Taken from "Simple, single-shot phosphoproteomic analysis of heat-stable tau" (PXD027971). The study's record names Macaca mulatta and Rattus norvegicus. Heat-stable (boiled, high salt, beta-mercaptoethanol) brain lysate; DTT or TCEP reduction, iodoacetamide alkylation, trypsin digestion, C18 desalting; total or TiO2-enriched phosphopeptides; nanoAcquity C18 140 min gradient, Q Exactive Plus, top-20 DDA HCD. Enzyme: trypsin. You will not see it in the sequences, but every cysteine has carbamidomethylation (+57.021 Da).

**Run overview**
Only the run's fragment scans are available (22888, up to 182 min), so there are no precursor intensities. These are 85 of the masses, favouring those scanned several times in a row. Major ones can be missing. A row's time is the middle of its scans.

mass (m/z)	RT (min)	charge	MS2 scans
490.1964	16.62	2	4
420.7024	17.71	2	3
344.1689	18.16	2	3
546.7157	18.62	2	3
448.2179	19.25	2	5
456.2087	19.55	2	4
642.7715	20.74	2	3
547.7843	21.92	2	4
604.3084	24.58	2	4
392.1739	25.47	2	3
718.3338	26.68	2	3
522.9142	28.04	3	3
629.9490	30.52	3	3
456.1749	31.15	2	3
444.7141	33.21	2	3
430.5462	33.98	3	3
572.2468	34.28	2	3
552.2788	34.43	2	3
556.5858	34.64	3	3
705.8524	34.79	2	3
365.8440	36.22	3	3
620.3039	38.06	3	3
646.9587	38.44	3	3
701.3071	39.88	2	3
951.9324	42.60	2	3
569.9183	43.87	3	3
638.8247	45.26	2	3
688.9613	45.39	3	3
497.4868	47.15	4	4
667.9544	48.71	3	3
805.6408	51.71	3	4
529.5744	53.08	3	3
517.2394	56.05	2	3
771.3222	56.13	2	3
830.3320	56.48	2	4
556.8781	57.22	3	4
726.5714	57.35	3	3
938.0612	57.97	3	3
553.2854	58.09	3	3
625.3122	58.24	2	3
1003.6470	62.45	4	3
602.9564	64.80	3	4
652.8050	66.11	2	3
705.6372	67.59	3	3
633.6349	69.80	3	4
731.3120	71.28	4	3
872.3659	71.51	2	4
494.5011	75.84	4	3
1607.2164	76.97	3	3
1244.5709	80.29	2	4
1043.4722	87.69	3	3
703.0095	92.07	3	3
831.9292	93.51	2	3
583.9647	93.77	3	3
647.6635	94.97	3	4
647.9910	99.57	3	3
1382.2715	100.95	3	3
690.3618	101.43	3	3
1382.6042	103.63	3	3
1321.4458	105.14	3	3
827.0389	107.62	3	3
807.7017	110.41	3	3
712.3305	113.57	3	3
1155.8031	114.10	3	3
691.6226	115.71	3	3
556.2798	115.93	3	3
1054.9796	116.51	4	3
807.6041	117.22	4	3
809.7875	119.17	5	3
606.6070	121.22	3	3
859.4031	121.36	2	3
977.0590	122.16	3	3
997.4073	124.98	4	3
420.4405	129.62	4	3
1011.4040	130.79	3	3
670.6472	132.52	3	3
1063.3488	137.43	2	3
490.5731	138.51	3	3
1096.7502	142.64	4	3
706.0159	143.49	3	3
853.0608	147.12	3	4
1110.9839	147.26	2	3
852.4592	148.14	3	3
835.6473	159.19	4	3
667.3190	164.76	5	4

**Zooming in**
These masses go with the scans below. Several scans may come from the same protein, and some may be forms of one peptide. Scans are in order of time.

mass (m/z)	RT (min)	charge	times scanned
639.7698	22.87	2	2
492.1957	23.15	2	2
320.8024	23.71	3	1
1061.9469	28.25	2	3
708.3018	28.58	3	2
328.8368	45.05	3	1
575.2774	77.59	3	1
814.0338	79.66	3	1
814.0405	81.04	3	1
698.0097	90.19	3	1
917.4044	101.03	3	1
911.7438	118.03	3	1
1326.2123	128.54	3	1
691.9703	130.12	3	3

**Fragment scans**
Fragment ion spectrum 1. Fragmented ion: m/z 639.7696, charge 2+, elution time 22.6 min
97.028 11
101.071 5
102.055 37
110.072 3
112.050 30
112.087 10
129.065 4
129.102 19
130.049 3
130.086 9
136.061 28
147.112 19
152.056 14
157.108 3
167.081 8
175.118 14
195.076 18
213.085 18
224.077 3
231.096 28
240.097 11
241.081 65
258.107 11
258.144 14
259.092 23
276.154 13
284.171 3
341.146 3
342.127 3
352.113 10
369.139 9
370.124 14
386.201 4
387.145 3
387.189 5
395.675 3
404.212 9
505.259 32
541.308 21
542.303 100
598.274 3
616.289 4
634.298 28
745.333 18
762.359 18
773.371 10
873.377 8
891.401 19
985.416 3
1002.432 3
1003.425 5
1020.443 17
Marked peaks:
147.112	y1 +K
276.154	y2 +E
404.212	y3 +Q
505.259	y4 +T
634.298	y5 +E
762.359	y6 +Q
891.401	y7 +E
1020.443	y8 +E
259.092	b2 +EE
129.102	y1-H2O
130.086	y1-NH3
258.144	y2-H2O
386.201	y3-H2O
387.189	y3-NH3
616.289	y5-H2O
745.333	y6-NH3
1002.432	y8-H2O
1003.425	y8-NH3
241.081	b2-H2O
370.124	b3-H2O
102.055	a1
231.096	a2
240.097	internal-EQ-H2O
258.107	internal-EQ
101.071	immonium Q
Interpretation: EEEEQETQEK
Chance of being right: 0.99
Runners-up: -
Protein: Neurofilament medium polypeptide (Nefm, P12839, Rattus norvegicus)

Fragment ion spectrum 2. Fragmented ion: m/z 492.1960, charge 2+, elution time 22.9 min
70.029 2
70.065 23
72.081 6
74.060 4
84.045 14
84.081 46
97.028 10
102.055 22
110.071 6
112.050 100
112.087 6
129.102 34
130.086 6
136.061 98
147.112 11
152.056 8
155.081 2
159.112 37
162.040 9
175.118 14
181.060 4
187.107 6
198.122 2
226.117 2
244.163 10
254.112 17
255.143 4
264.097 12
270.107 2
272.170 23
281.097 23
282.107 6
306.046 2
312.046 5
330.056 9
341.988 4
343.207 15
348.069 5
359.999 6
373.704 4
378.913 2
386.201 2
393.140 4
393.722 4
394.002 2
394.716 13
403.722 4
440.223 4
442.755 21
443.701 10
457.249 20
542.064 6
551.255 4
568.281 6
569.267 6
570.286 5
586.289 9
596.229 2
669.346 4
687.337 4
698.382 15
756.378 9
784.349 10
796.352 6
Marked peaks:
175.118	y1 +R
272.170	y2 +P
343.207	y3 +A
457.249	y4 +N
586.289	y5 +E
687.337	y6 +T
255.143	y2-NH3
440.223	y4-NH3
568.281	y5-H2O
569.267	y5-NH3
102.055	a1
70.065	immonium P
74.060	immonium T
84.045	immonium E-H2O
112.087	immonium R-NH3
Interpretation: ES[Phospho]TENAPR
Chance of being right: 0.98
Runners-up: -
Protein: Pro-neuropeptide Y (Npy, P07808, Rattus norvegicus)

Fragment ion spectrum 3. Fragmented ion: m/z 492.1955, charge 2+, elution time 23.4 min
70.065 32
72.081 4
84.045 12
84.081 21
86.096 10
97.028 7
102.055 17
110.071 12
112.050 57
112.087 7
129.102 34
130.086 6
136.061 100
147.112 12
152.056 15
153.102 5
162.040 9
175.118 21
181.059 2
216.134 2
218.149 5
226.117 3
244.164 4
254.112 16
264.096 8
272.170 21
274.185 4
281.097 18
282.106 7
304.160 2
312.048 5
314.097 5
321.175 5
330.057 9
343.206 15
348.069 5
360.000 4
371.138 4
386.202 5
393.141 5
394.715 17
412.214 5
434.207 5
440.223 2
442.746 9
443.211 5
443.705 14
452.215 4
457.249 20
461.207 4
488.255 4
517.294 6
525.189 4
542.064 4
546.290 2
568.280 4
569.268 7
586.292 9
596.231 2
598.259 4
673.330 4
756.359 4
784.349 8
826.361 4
The same precursor as scan 2. The peaks in common include scan 2's y1, y2, y3, y4 and y5.
Marked peaks:
175.118	y1 +R
272.170	y2 +P
343.206	y3 +A
457.249	y4 +N
586.292	y5 +E
440.223	y4-NH3
568.280	y5-H2O
569.268	y5-NH3
756.359	y7-H3PO4
102.055	a1
70.065	immonium P
84.045	immonium E-H2O
112.087	immonium R-NH3
Interpretation: ES[Phospho]TENAPR
Chance of being right: 0.80
Runners-up: EST[Phospho]ENAPR, 0.15
Localization is not certain.
Protein: Pro-neuropeptide Y (Npy, P07808, Rattus norvegicus)

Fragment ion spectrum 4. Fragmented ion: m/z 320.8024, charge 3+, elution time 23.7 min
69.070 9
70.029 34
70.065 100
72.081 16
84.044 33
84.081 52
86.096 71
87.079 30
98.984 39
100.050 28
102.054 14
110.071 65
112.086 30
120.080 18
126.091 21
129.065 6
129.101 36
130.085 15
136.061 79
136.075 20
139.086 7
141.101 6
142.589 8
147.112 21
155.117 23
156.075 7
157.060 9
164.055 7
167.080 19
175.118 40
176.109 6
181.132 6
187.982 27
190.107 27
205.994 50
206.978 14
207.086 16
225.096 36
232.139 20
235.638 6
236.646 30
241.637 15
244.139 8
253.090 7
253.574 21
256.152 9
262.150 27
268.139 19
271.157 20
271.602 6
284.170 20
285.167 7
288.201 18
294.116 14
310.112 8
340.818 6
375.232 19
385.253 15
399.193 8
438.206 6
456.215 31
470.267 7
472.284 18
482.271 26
Marked peaks:
147.112	y1 +K
284.170	y2 +H
142.589	y2²⁺
399.193	y3 +D
456.215	y4 +G
225.096	b2 +HS
253.090	b4²⁺ +S[Phospho]L
129.101	y1-H2O
130.085	y1-NH3
438.206	y4-H2O
207.086	b2-H2O
294.116	b3-H3PO4
310.112	internal-GDH
84.081	immonium K-NH3
86.096	immonium L/I
110.071	immonium H
Interpretation: HSS[Phospho]LGDHK
Chance of being right: 0.70
Runners-up: HS[Phospho]SLGDHK, 0.30
Localization is not certain.
Protein: SLIT-ROBO Rho GTPase activating protein 3 (SRGAP3, F7HDV0, Macaca mulatta)

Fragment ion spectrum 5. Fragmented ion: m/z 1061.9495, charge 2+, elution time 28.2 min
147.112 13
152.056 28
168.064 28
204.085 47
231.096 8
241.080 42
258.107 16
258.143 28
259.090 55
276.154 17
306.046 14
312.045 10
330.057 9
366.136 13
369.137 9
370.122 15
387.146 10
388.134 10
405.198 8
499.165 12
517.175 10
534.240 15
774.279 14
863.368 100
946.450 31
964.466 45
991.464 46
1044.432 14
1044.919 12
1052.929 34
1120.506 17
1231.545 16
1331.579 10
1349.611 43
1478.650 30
Against scan 1, the neutral mass is about 844.36 Da heavier. Shared peaks include scan 1's b2, y1 and y2. Shifted by that mass: scan 1's y4 to 1349.611 (y12 here), y5 to 1478.650 (y13 here).
Marked peaks:
147.112	y1 +K
276.154	y2 +E
405.198	y3 +E
534.240	y4 +E
863.368	y8
991.464	y9 +K
1120.506	y10 +E
1349.611	y12 +TQ
1478.650	y13 +E
259.090	b2 +EE
388.134	b3 +E
517.175	b4 +E
774.279	b6 +QE
258.143	y2-H2O
1231.545	y11-NH3
241.080	b2-H2O
370.122	b3-H2O
499.165	b4-H2O
231.096	a2
1052.929	precursor-H2O²⁺
258.107	internal-EQ
Interpretation: EEEEQETQEKGSGQEEEK
Chance of being right: 0.99
Runners-up: -
Protein: Neurofilament medium polypeptide (Nefm, P12839, Rattus norvegicus)

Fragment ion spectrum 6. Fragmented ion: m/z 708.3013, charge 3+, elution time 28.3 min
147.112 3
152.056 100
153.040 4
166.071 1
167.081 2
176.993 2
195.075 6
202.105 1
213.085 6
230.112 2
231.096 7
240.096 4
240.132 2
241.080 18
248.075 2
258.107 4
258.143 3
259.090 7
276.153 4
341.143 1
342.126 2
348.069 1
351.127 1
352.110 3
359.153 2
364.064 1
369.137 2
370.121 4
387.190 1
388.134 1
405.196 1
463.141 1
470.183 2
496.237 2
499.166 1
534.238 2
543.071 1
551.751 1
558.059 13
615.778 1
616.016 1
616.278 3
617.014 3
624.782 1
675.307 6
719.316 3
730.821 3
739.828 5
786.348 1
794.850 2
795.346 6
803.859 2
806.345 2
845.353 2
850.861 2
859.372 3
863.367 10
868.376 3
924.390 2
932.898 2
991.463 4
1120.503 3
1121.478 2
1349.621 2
Same neutral mass as scan 5, in a different charge state and at about the same time. Shared peaks include that scan's y1, y2, y3, y4, y8, y9, y10 and y12.
Marked peaks:
147.112	y1 +K
276.153	y2 +E
405.196	y3 +E
534.238	y4 +E
719.316	y6 +GQ
806.345	y7 +S
863.367	y8 +G
991.463	y9 +K
496.237	y9²⁺
1120.503	y10 +E
624.782	y11²⁺ +Q
1349.621	y12 +T
675.307	y12²⁺
739.828	y13²⁺ +E
803.859	y14²⁺ +Q
868.376	y15²⁺ +E
932.898	y16²⁺ +E
259.090	b2 +EE
388.134	b3 +E
258.143	y2-H2O
387.190	y3-H2O
845.353	y8-H2O
551.751	y10-H2O²⁺
615.778	y11-H2O²⁺
616.278	y11-NH3²⁺
730.821	y13-H2O²⁺
794.850	y14-H2O²⁺
795.346	y14-NH3²⁺
859.372	y15-H2O²⁺
924.390	y16-NH3²⁺
241.080	b2-H2O
370.121	b3-H2O
499.166	b4-H2O
231.096	a2
230.112	internal-TQ
240.096	internal-EQ-H2O
258.107	internal-EQ
341.143	internal-QET-H2O
359.153	internal-QET
Interpretation: EEEEQETQEKGSGQEEEK
Chance of being right: 0.99
Runners-up: -
Protein: Neurofilament medium polypeptide (Nefm, P12839, Rattus norvegicus)

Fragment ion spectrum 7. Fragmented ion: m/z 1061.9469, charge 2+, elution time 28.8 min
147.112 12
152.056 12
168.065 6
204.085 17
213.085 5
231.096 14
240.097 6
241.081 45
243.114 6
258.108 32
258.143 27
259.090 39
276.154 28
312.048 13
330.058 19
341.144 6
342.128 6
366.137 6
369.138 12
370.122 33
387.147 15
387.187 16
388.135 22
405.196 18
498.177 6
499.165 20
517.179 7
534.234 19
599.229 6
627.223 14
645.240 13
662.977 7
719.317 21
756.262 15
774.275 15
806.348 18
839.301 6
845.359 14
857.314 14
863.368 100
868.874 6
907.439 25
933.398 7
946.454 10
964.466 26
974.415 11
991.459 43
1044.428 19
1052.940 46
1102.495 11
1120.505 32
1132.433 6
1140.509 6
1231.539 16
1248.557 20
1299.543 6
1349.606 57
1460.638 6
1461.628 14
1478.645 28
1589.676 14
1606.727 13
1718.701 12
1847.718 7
Same neutral mass as scan 6, at another charge and at about the same time. The peaks in common include scan 6's y3, y4, y6, y7, y8, y9, y10 and y12.
Marked peaks:
147.112	y1 +K
276.154	y2 +E
405.196	y3 +E
534.234	y4 +E
719.317	y6 +GQ
806.348	y7 +S
863.368	y8 +G
991.459	y9 +K
1120.505	y10 +E
1248.557	y11 +Q
1349.606	y12 +T
1478.645	y13 +E
1606.727	y14 +Q
259.090	b2 +EE
388.135	b3 +E
517.179	b4 +E
645.240	b5 +Q
774.275	b6 +E
1132.433	b9 +TQE
1589.676	b14
1718.701	b15 +E
1847.718	b16 +E
258.143	y2-H2O
387.187	y3-H2O
845.359	y8-H2O
1102.495	y10-H2O
1231.539	y11-NH3
1460.638	y13-H2O
1461.628	y13-NH3
241.081	b2-H2O
370.122	b3-H2O
499.165	b4-H2O
627.223	b5-H2O
756.262	b6-H2O
857.314	b7-H2O
1299.543	b11-H2O
231.096	a2
1052.940	precursor-H2O²⁺
240.097	internal-EQ-H2O
258.108	internal-EQ
369.138	internal-EEQ-H2O
387.147	internal-EEQ
Interpretation: EEEEQETQEKGSGQEEEK
Chance of being right: 0.99
Runners-up: -
Protein: Neurofilament medium polypeptide (Nefm, P12839, Rattus norvegicus)

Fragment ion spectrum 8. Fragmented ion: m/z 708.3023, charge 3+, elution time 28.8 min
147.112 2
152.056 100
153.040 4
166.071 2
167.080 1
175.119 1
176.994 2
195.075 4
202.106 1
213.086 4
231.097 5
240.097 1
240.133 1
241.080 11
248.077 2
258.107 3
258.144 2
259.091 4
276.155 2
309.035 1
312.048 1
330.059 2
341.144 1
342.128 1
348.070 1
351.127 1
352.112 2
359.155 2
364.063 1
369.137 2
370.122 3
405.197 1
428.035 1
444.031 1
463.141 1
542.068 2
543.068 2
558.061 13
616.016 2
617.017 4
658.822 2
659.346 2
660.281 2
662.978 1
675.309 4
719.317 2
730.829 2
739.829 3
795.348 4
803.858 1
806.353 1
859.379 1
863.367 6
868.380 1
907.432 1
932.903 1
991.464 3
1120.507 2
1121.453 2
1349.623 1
Same neutral mass as scan 5, in a different charge state. The peaks in common include scan 5's b2, y1, y2, y3, y8, y9, y10 and y12.
Marked peaks:
147.112	y1 +K
276.155	y2 +E
405.197	y3 +E
719.317	y6 +GQE
806.353	y7 +S
863.367	y8 +G
991.464	y9 +K
1120.507	y10 +E
1349.623	y12 +TQ
675.309	y12²⁺
739.829	y13²⁺ +E
803.858	y14²⁺ +Q
868.380	y15²⁺ +E
932.903	y16²⁺ +E
259.091	b2 +EE
258.144	y2-H2O
730.829	y13-H2O²⁺
859.379	y15-H2O²⁺
241.080	b2-H2O
370.122	b3-H2O
231.097	a2
341.144	internal-QET-H2O
359.155	internal-QET
Interpretation: EEEEQETQEKGSGQEEEK
Chance of being right: 0.99
Runners-up: -
Protein: Neurofilament medium polypeptide (Nefm, P12839, Rattus norvegicus)

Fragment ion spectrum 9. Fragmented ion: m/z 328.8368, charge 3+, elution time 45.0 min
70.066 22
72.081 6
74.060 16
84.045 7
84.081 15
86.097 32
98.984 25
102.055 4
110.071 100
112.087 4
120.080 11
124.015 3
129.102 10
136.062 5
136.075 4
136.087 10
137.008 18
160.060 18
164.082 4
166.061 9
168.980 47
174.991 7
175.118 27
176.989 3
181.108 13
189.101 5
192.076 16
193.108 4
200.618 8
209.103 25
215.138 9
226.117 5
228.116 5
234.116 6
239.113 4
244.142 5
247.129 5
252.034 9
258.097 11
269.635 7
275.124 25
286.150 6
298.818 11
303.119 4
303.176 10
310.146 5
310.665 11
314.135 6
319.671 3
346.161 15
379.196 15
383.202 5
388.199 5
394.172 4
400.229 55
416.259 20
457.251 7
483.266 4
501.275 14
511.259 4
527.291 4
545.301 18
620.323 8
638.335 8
Marked peaks:
175.118	y1 +R
303.176	y2 +Q
400.229	y3 +P
200.618	y3²⁺
501.275	y4 +T
638.335	y5 +H
319.671	y5²⁺
388.199	y6²⁺ +H
209.103	b2 +AH
346.161	b3 +H
286.150	y2-NH3
383.202	y3-NH3
483.266	y4-H2O
620.323	y5-H2O
310.665	y5-H2O²⁺
379.196	y6-H2O²⁺
181.108	a2
226.117	internal-PQ
239.113	internal-HT
247.129	internal-HH-CO
275.124	internal-HH
70.066	immonium P
74.060	immonium T
84.045	immonium Q-NH3
110.071	immonium H
112.087	immonium R-NH3
Interpretation: AHHHTPQR as its M+1 isotope
Chance of being right: 0.99
Runners-up: -
Protein: Neurocan core protein (Ncan, P55067, Rattus norvegicus)

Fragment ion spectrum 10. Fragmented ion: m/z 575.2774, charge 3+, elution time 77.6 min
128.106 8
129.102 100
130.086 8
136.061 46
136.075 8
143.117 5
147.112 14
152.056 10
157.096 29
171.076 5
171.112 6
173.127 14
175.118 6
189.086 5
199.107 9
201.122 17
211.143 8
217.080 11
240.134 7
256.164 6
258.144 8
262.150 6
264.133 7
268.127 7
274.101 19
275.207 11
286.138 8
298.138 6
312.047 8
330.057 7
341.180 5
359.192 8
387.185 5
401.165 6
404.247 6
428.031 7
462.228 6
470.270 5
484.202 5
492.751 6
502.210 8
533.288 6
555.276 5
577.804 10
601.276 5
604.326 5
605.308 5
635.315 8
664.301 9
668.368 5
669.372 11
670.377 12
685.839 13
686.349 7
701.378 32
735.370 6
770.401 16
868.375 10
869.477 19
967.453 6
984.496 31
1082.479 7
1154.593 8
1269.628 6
Marked peaks:
147.112	y1 +K
275.207	y2 +K
404.247	y3 +E
533.288	y4 +E
604.326	y5 +A
701.378	y6 +P
868.375	y7 +S[Phospho]
1082.479	y9 +DV
157.096	b2 +GV
256.164	b3 +V
130.086	y1-NH3
258.144	y4-H2O²⁺
770.401	y7-H3PO4
984.496	y9-H3PO4
492.751	y9-H3PO4²⁺
1154.593	y11-H3PO4
577.804	y11-H3PO4²⁺
1269.628	y12-H3PO4
635.315	y12-H3PO4²⁺
685.839	y13-H3PO4²⁺
735.370	y14-H3PO4²⁺
129.102	a2
143.117	internal-GL-CO
171.112	internal-GL
173.127	internal-VT-CO
189.086	internal-TN[Deamidated]-CO
201.122	internal-VT
217.080	internal-TN[Deamidated]
274.101	internal-TN[Deamidated]G
286.138	internal-N[Deamidated]GL
298.138	internal-PAE
387.185	internal-EEK
401.165	internal-N[Deamidated]GLD
555.276	internal-PAEEK
Interpretation: GVVTN[Deamidated]GLDVS[Phospho]PAEEKK
Chance of being right: 0.90
Runners-up: -
Protein: Neurofilament medium polypeptide (Nefm, P12839, Rattus norvegicus)

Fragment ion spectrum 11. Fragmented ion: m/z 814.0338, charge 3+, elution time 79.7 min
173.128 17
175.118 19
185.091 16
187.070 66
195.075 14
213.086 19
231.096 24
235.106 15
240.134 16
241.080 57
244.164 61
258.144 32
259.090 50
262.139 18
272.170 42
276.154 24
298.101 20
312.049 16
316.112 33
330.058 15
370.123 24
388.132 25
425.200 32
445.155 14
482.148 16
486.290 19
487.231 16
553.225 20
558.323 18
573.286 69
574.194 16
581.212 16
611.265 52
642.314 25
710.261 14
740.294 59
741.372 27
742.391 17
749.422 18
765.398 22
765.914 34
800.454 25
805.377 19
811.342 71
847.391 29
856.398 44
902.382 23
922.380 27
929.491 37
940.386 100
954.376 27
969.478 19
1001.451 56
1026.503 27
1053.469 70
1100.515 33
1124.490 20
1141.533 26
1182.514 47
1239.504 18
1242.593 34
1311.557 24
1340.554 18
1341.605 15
Marked peaks:
276.154	y2 +EK
573.286	y5 +PAE
954.376	y8 +DVS[Phospho]
1124.490	y10 +GL
1239.504	y11 +N[Deamidated]
1340.554	y12 +T
902.382	b9
1001.451	b10 +V
1100.515	b11 +V
258.144	y2-H2O
642.314	y6-H3PO4
741.372	y7-H3PO4
856.398	y8-H3PO4
969.478	y9-H3PO4
1026.503	y10-H3PO4
1141.533	y11-H3PO4
1242.593	y12-H3PO4
370.123	internal-EEE-H2O
388.132	internal-EEE
Interpretation: GSGQEEEKGVVTN[Deamidated]GLDVS[Phospho]PAEEK
Chance of being right: 0.90
Runners-up: -
Protein: Neurofilament medium polypeptide (Nefm, P12839, Rattus norvegicus)

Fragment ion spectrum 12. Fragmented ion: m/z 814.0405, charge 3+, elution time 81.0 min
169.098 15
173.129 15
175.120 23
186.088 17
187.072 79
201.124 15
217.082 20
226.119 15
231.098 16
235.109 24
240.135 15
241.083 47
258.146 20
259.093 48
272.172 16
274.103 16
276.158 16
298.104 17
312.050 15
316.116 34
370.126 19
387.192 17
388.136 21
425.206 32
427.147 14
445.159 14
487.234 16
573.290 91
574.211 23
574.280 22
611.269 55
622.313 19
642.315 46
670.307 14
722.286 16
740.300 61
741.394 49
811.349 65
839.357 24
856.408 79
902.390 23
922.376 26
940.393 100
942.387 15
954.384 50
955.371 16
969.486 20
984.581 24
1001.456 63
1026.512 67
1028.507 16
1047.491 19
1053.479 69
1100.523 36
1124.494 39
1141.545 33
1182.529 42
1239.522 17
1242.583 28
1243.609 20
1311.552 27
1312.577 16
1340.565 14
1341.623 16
The same precursor as scan 11. Shared peaks include scan 11's b10, b11, y2, y5, y8, y10, y11 and y12.
Marked peaks:
276.158	y2 +EK
573.290	y5 +PAE
839.357	y7 +VS[Phospho]
954.384	y8 +D
1124.494	y10 +GL
1239.522	y11 +N[Deamidated]
1340.565	y12 +T
902.390	b9
1001.456	b10 +V
1100.523	b11 +V
258.146	y2-H2O
387.192	y3-H2O
642.315	y6-H3PO4
722.286	y6-H2O
856.408	y8-H3PO4
969.486	y9-H3PO4
1026.512	y10-H3PO4
1141.545	y11-H3PO4
1242.583	y12-H3PO4
274.103	internal-TN[Deamidated]G
370.126	internal-EEE-H2O
388.136	internal-EEE
Interpretation: GSGQEEEKGVVTN[Deamidated]GLDVS[Phospho]PAEEK
Chance of being right: 0.90
Runners-up: -
Protein: Neurofilament medium polypeptide (Nefm, P12839, Rattus norvegicus)

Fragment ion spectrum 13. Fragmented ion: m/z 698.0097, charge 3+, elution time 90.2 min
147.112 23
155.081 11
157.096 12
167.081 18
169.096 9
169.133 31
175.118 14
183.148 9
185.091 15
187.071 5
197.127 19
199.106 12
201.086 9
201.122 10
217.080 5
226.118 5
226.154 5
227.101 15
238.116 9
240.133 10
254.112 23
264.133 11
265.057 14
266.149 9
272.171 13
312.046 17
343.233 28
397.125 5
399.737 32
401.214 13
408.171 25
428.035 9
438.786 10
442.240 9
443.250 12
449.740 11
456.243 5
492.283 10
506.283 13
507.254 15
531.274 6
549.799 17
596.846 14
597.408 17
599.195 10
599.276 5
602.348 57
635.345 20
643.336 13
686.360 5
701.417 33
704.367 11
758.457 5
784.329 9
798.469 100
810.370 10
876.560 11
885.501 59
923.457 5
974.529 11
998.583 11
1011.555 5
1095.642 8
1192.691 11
Marked peaks:
147.112	y1 +K
343.233	y3 +PV
602.348	y6 +GTT
701.417	y7 +V
798.469	y8 +P
399.737	y8²⁺
885.501	y9 +S
443.250	y9²⁺
998.583	y10 +L
1095.642	y11 +P
1192.691	y12 +P
596.846	y12²⁺
265.057	b2 +S[Phospho]P
167.081	b2-H3PO4
254.112	b3-H3PO4
507.254	b6-H3PO4
635.345	b7-H3PO4
155.081	internal-GP
157.096	internal-VG
169.133	internal-PV-CO
185.091	internal-PS
197.127	internal-PV
199.106	internal-TP
201.122	internal-LS
456.243	internal-PVGTT
492.283	internal-PPLSP
Interpretation: S[Phospho]PSGPVKS[Phospho]PPLSPVGTTPVK
Chance of being right: 0.90
Runners-up: SPS[Phospho]GPVKS[Phospho]PPLSPVGTTPVK, 0.10
Localization is not certain.
Protein: Ashwin (C13H2orf49, F6V435, Macaca mulatta)

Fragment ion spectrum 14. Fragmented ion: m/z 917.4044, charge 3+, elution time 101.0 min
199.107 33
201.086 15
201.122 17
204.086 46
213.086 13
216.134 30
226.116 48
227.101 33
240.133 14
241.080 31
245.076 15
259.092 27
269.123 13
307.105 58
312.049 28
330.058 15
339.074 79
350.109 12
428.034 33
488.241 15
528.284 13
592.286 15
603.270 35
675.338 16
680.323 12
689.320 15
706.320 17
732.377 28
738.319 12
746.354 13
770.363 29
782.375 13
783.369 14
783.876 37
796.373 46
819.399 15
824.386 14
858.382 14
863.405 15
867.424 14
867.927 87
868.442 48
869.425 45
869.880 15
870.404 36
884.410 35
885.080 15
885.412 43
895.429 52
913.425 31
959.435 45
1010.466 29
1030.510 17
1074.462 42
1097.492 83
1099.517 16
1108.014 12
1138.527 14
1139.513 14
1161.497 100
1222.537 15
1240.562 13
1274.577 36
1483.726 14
Marked peaks:
592.286	y6
796.373	y8 +GF
959.435	y9 +Y
1074.462	y10 +D
1161.497	y11 +S
1274.577	y12 +I
706.320	y13²⁺ +H
869.880	y16²⁺ +PTE
488.241	b5
603.270	b6 +D
528.284	y6-CH4SO
732.377	y8-CH4SO
1010.466	y10-CH4SO
1097.492	y11-CH4SO
1139.513	y21-H3PO4²⁺
913.425	b9-H3PO4
1240.562	b12-H3PO4
689.320	b13-H3PO4²⁺
884.410	precursor-H3PO4³⁺
Interpretation: ASSKNDLQS[Phospho]PTEHISDYGFGGVM[Oxidation]GR as its M+1 isotope
Chance of being right: 0.90
Runners-up: -
Protein: SLIT-ROBO Rho GTPase activating protein 3 (SRGAP3, F7HDV0, Macaca mulatta)

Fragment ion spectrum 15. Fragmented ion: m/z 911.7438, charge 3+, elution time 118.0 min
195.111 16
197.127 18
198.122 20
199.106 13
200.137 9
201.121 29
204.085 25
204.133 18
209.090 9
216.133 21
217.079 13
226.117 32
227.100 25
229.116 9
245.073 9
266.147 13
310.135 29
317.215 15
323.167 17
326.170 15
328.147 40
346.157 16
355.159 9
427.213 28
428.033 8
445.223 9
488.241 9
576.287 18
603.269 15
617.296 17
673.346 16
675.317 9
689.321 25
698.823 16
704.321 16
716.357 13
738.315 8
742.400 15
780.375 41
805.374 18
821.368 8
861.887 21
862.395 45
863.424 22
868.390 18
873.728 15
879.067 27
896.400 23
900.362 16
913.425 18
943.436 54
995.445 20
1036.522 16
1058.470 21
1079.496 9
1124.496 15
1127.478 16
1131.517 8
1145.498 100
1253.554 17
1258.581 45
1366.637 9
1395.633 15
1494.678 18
Marked peaks:
576.287	y6
780.375	y8 +GF
943.436	y9 +Y
1058.470	y10 +D
1145.498	y11 +S
1258.581	y12 +I
1395.633	y13 +H
861.887	y16²⁺ +PTE
488.241	b5
603.269	b6 +D
716.357	b7 +L
738.315	b13²⁺
346.157	y3-NH3
445.223	y4-NH3
1127.478	y11-H2O
896.400	y17-H3PO4²⁺
1131.517	y21-H3PO4²⁺
913.425	b9-H3PO4
689.321	b13-H3PO4²⁺
879.067	precursor-H3PO4³⁺
310.135	internal-PTE-H2O
328.147	internal-PTE
Interpretation: ASSKNDLQS[Phospho]PTEHISDYGFGGVMGR
Chance of being right: 0.90
Runners-up: -
Protein: SLIT-ROBO Rho GTPase activating protein 3 (SRGAP3, F7HDV0, Macaca mulatta)

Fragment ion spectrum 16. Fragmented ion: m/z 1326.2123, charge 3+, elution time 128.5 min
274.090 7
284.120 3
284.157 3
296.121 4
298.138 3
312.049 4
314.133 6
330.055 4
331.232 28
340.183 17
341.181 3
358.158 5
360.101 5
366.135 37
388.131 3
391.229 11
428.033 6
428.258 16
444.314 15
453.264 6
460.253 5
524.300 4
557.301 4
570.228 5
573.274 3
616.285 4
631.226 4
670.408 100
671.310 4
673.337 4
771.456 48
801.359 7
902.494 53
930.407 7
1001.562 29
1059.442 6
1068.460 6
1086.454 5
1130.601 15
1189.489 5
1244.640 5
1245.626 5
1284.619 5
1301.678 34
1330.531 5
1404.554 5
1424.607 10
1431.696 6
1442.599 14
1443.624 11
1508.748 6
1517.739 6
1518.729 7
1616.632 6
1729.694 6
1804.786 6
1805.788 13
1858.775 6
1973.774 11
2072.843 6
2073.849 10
Marked peaks: nothing assigned
Interpretation: unknown

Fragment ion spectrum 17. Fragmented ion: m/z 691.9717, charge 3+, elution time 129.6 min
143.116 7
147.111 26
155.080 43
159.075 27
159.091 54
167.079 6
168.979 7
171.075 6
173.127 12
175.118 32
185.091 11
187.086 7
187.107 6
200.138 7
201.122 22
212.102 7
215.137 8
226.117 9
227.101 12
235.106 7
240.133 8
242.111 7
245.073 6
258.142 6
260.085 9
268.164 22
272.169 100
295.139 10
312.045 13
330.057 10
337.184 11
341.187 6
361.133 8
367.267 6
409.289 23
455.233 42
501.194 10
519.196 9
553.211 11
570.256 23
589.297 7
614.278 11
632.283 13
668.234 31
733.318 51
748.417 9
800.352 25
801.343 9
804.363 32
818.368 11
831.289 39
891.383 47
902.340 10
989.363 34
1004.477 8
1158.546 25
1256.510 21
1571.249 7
Marked peaks:
175.118	y1 +R
272.169	y2 +P
553.211	y4 +NS[Phospho]
668.234	y5 +D
831.289	y6 +Y
902.340	y7 +A
989.363	y8 +S
1256.510	y11 +PGL
159.075	b2 +SA
519.196	b6
632.283	b7 +I
818.368	b8 +W
341.187	y3-H3PO4
455.233	y4-H3PO4
570.256	y5-H3PO4
733.318	y6-H3PO4
804.363	y7-H3PO4
891.383	y8-H3PO4
1004.477	y9-H3PO4
1158.546	y11-H3PO4
242.111	b3-H2O
501.194	b6-H2O
614.278	b7-H2O
800.352	b8-H2O
155.080	internal-PG
173.127	internal-LS-CO
201.122	internal-LS
235.106	internal-AY
240.133	internal-GLS-H2O
258.142	internal-GLS
260.085	internal-SGD
268.164	internal-PGL
361.133	internal-TSGD
589.297	internal-PGLSAY
159.091	immonium W
Interpretation: SATSGDIWPGLSAYDNS[Phospho]PR
Chance of being right: 0.99
Runners-up: -
Protein: BCL2 associated transcription factor 1 (BCLAF1, H9G2F9, Macaca mulatta)

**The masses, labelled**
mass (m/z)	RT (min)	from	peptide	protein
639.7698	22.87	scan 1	EEEEQETQEK	Nefm
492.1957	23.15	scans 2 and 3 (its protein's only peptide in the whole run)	ES[Phospho]TENAPR	Npy (rests on one peptide)
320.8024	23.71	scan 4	HSS[Phospho]LGDHK (site uncertain)	SRGAP3
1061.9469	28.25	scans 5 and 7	EEEEQETQEKGSGQEEEK	Nefm
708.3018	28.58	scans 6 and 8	EEEEQETQEKGSGQEEEK	Nefm
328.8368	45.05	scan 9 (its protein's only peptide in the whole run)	AHHHTPQR as its M+1 isotope	Ncan (rests on one peptide)
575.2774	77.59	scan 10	GVVTN[Deamidated]GLDVS[Phospho]PAEEKK	Nefm
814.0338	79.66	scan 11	GSGQEEEKGVVTN[Deamidated]GLDVS[Phospho]PAEEK	Nefm
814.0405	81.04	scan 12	GSGQEEEKGVVTN[Deamidated]GLDVS[Phospho]PAEEK	Nefm
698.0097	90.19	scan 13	S[Phospho]PSGPVKS[Phospho]PPLSPVGTTPVK (site uncertain)	C13H2orf49
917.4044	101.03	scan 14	ASSKNDLQS[Phospho]PTEHISDYGFGGVM[Oxidation]GR as its M+1 isotope	SRGAP3
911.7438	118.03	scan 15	ASSKNDLQS[Phospho]PTEHISDYGFGGVMGR	SRGAP3
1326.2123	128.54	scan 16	unassigned	-
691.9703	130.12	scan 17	SATSGDIWPGLSAYDNS[Phospho]PR	BCLAF1

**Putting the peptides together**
- Scans 1, 5, 6, 7, 8, 10, 11 and 12: 4 peptides of Neurofilament medium polypeptide (Nefm, P12839, Rattus norvegicus). These scans cover residues 740-773 of its 846 residues.
- Scans 4, 14 and 15: 2 peptides of SLIT-ROBO Rho GTPase activating protein 3 (SRGAP3, F7HDV0, Macaca mulatta). These scans cover residues 834-858 and 951-958 of its 1104 residues.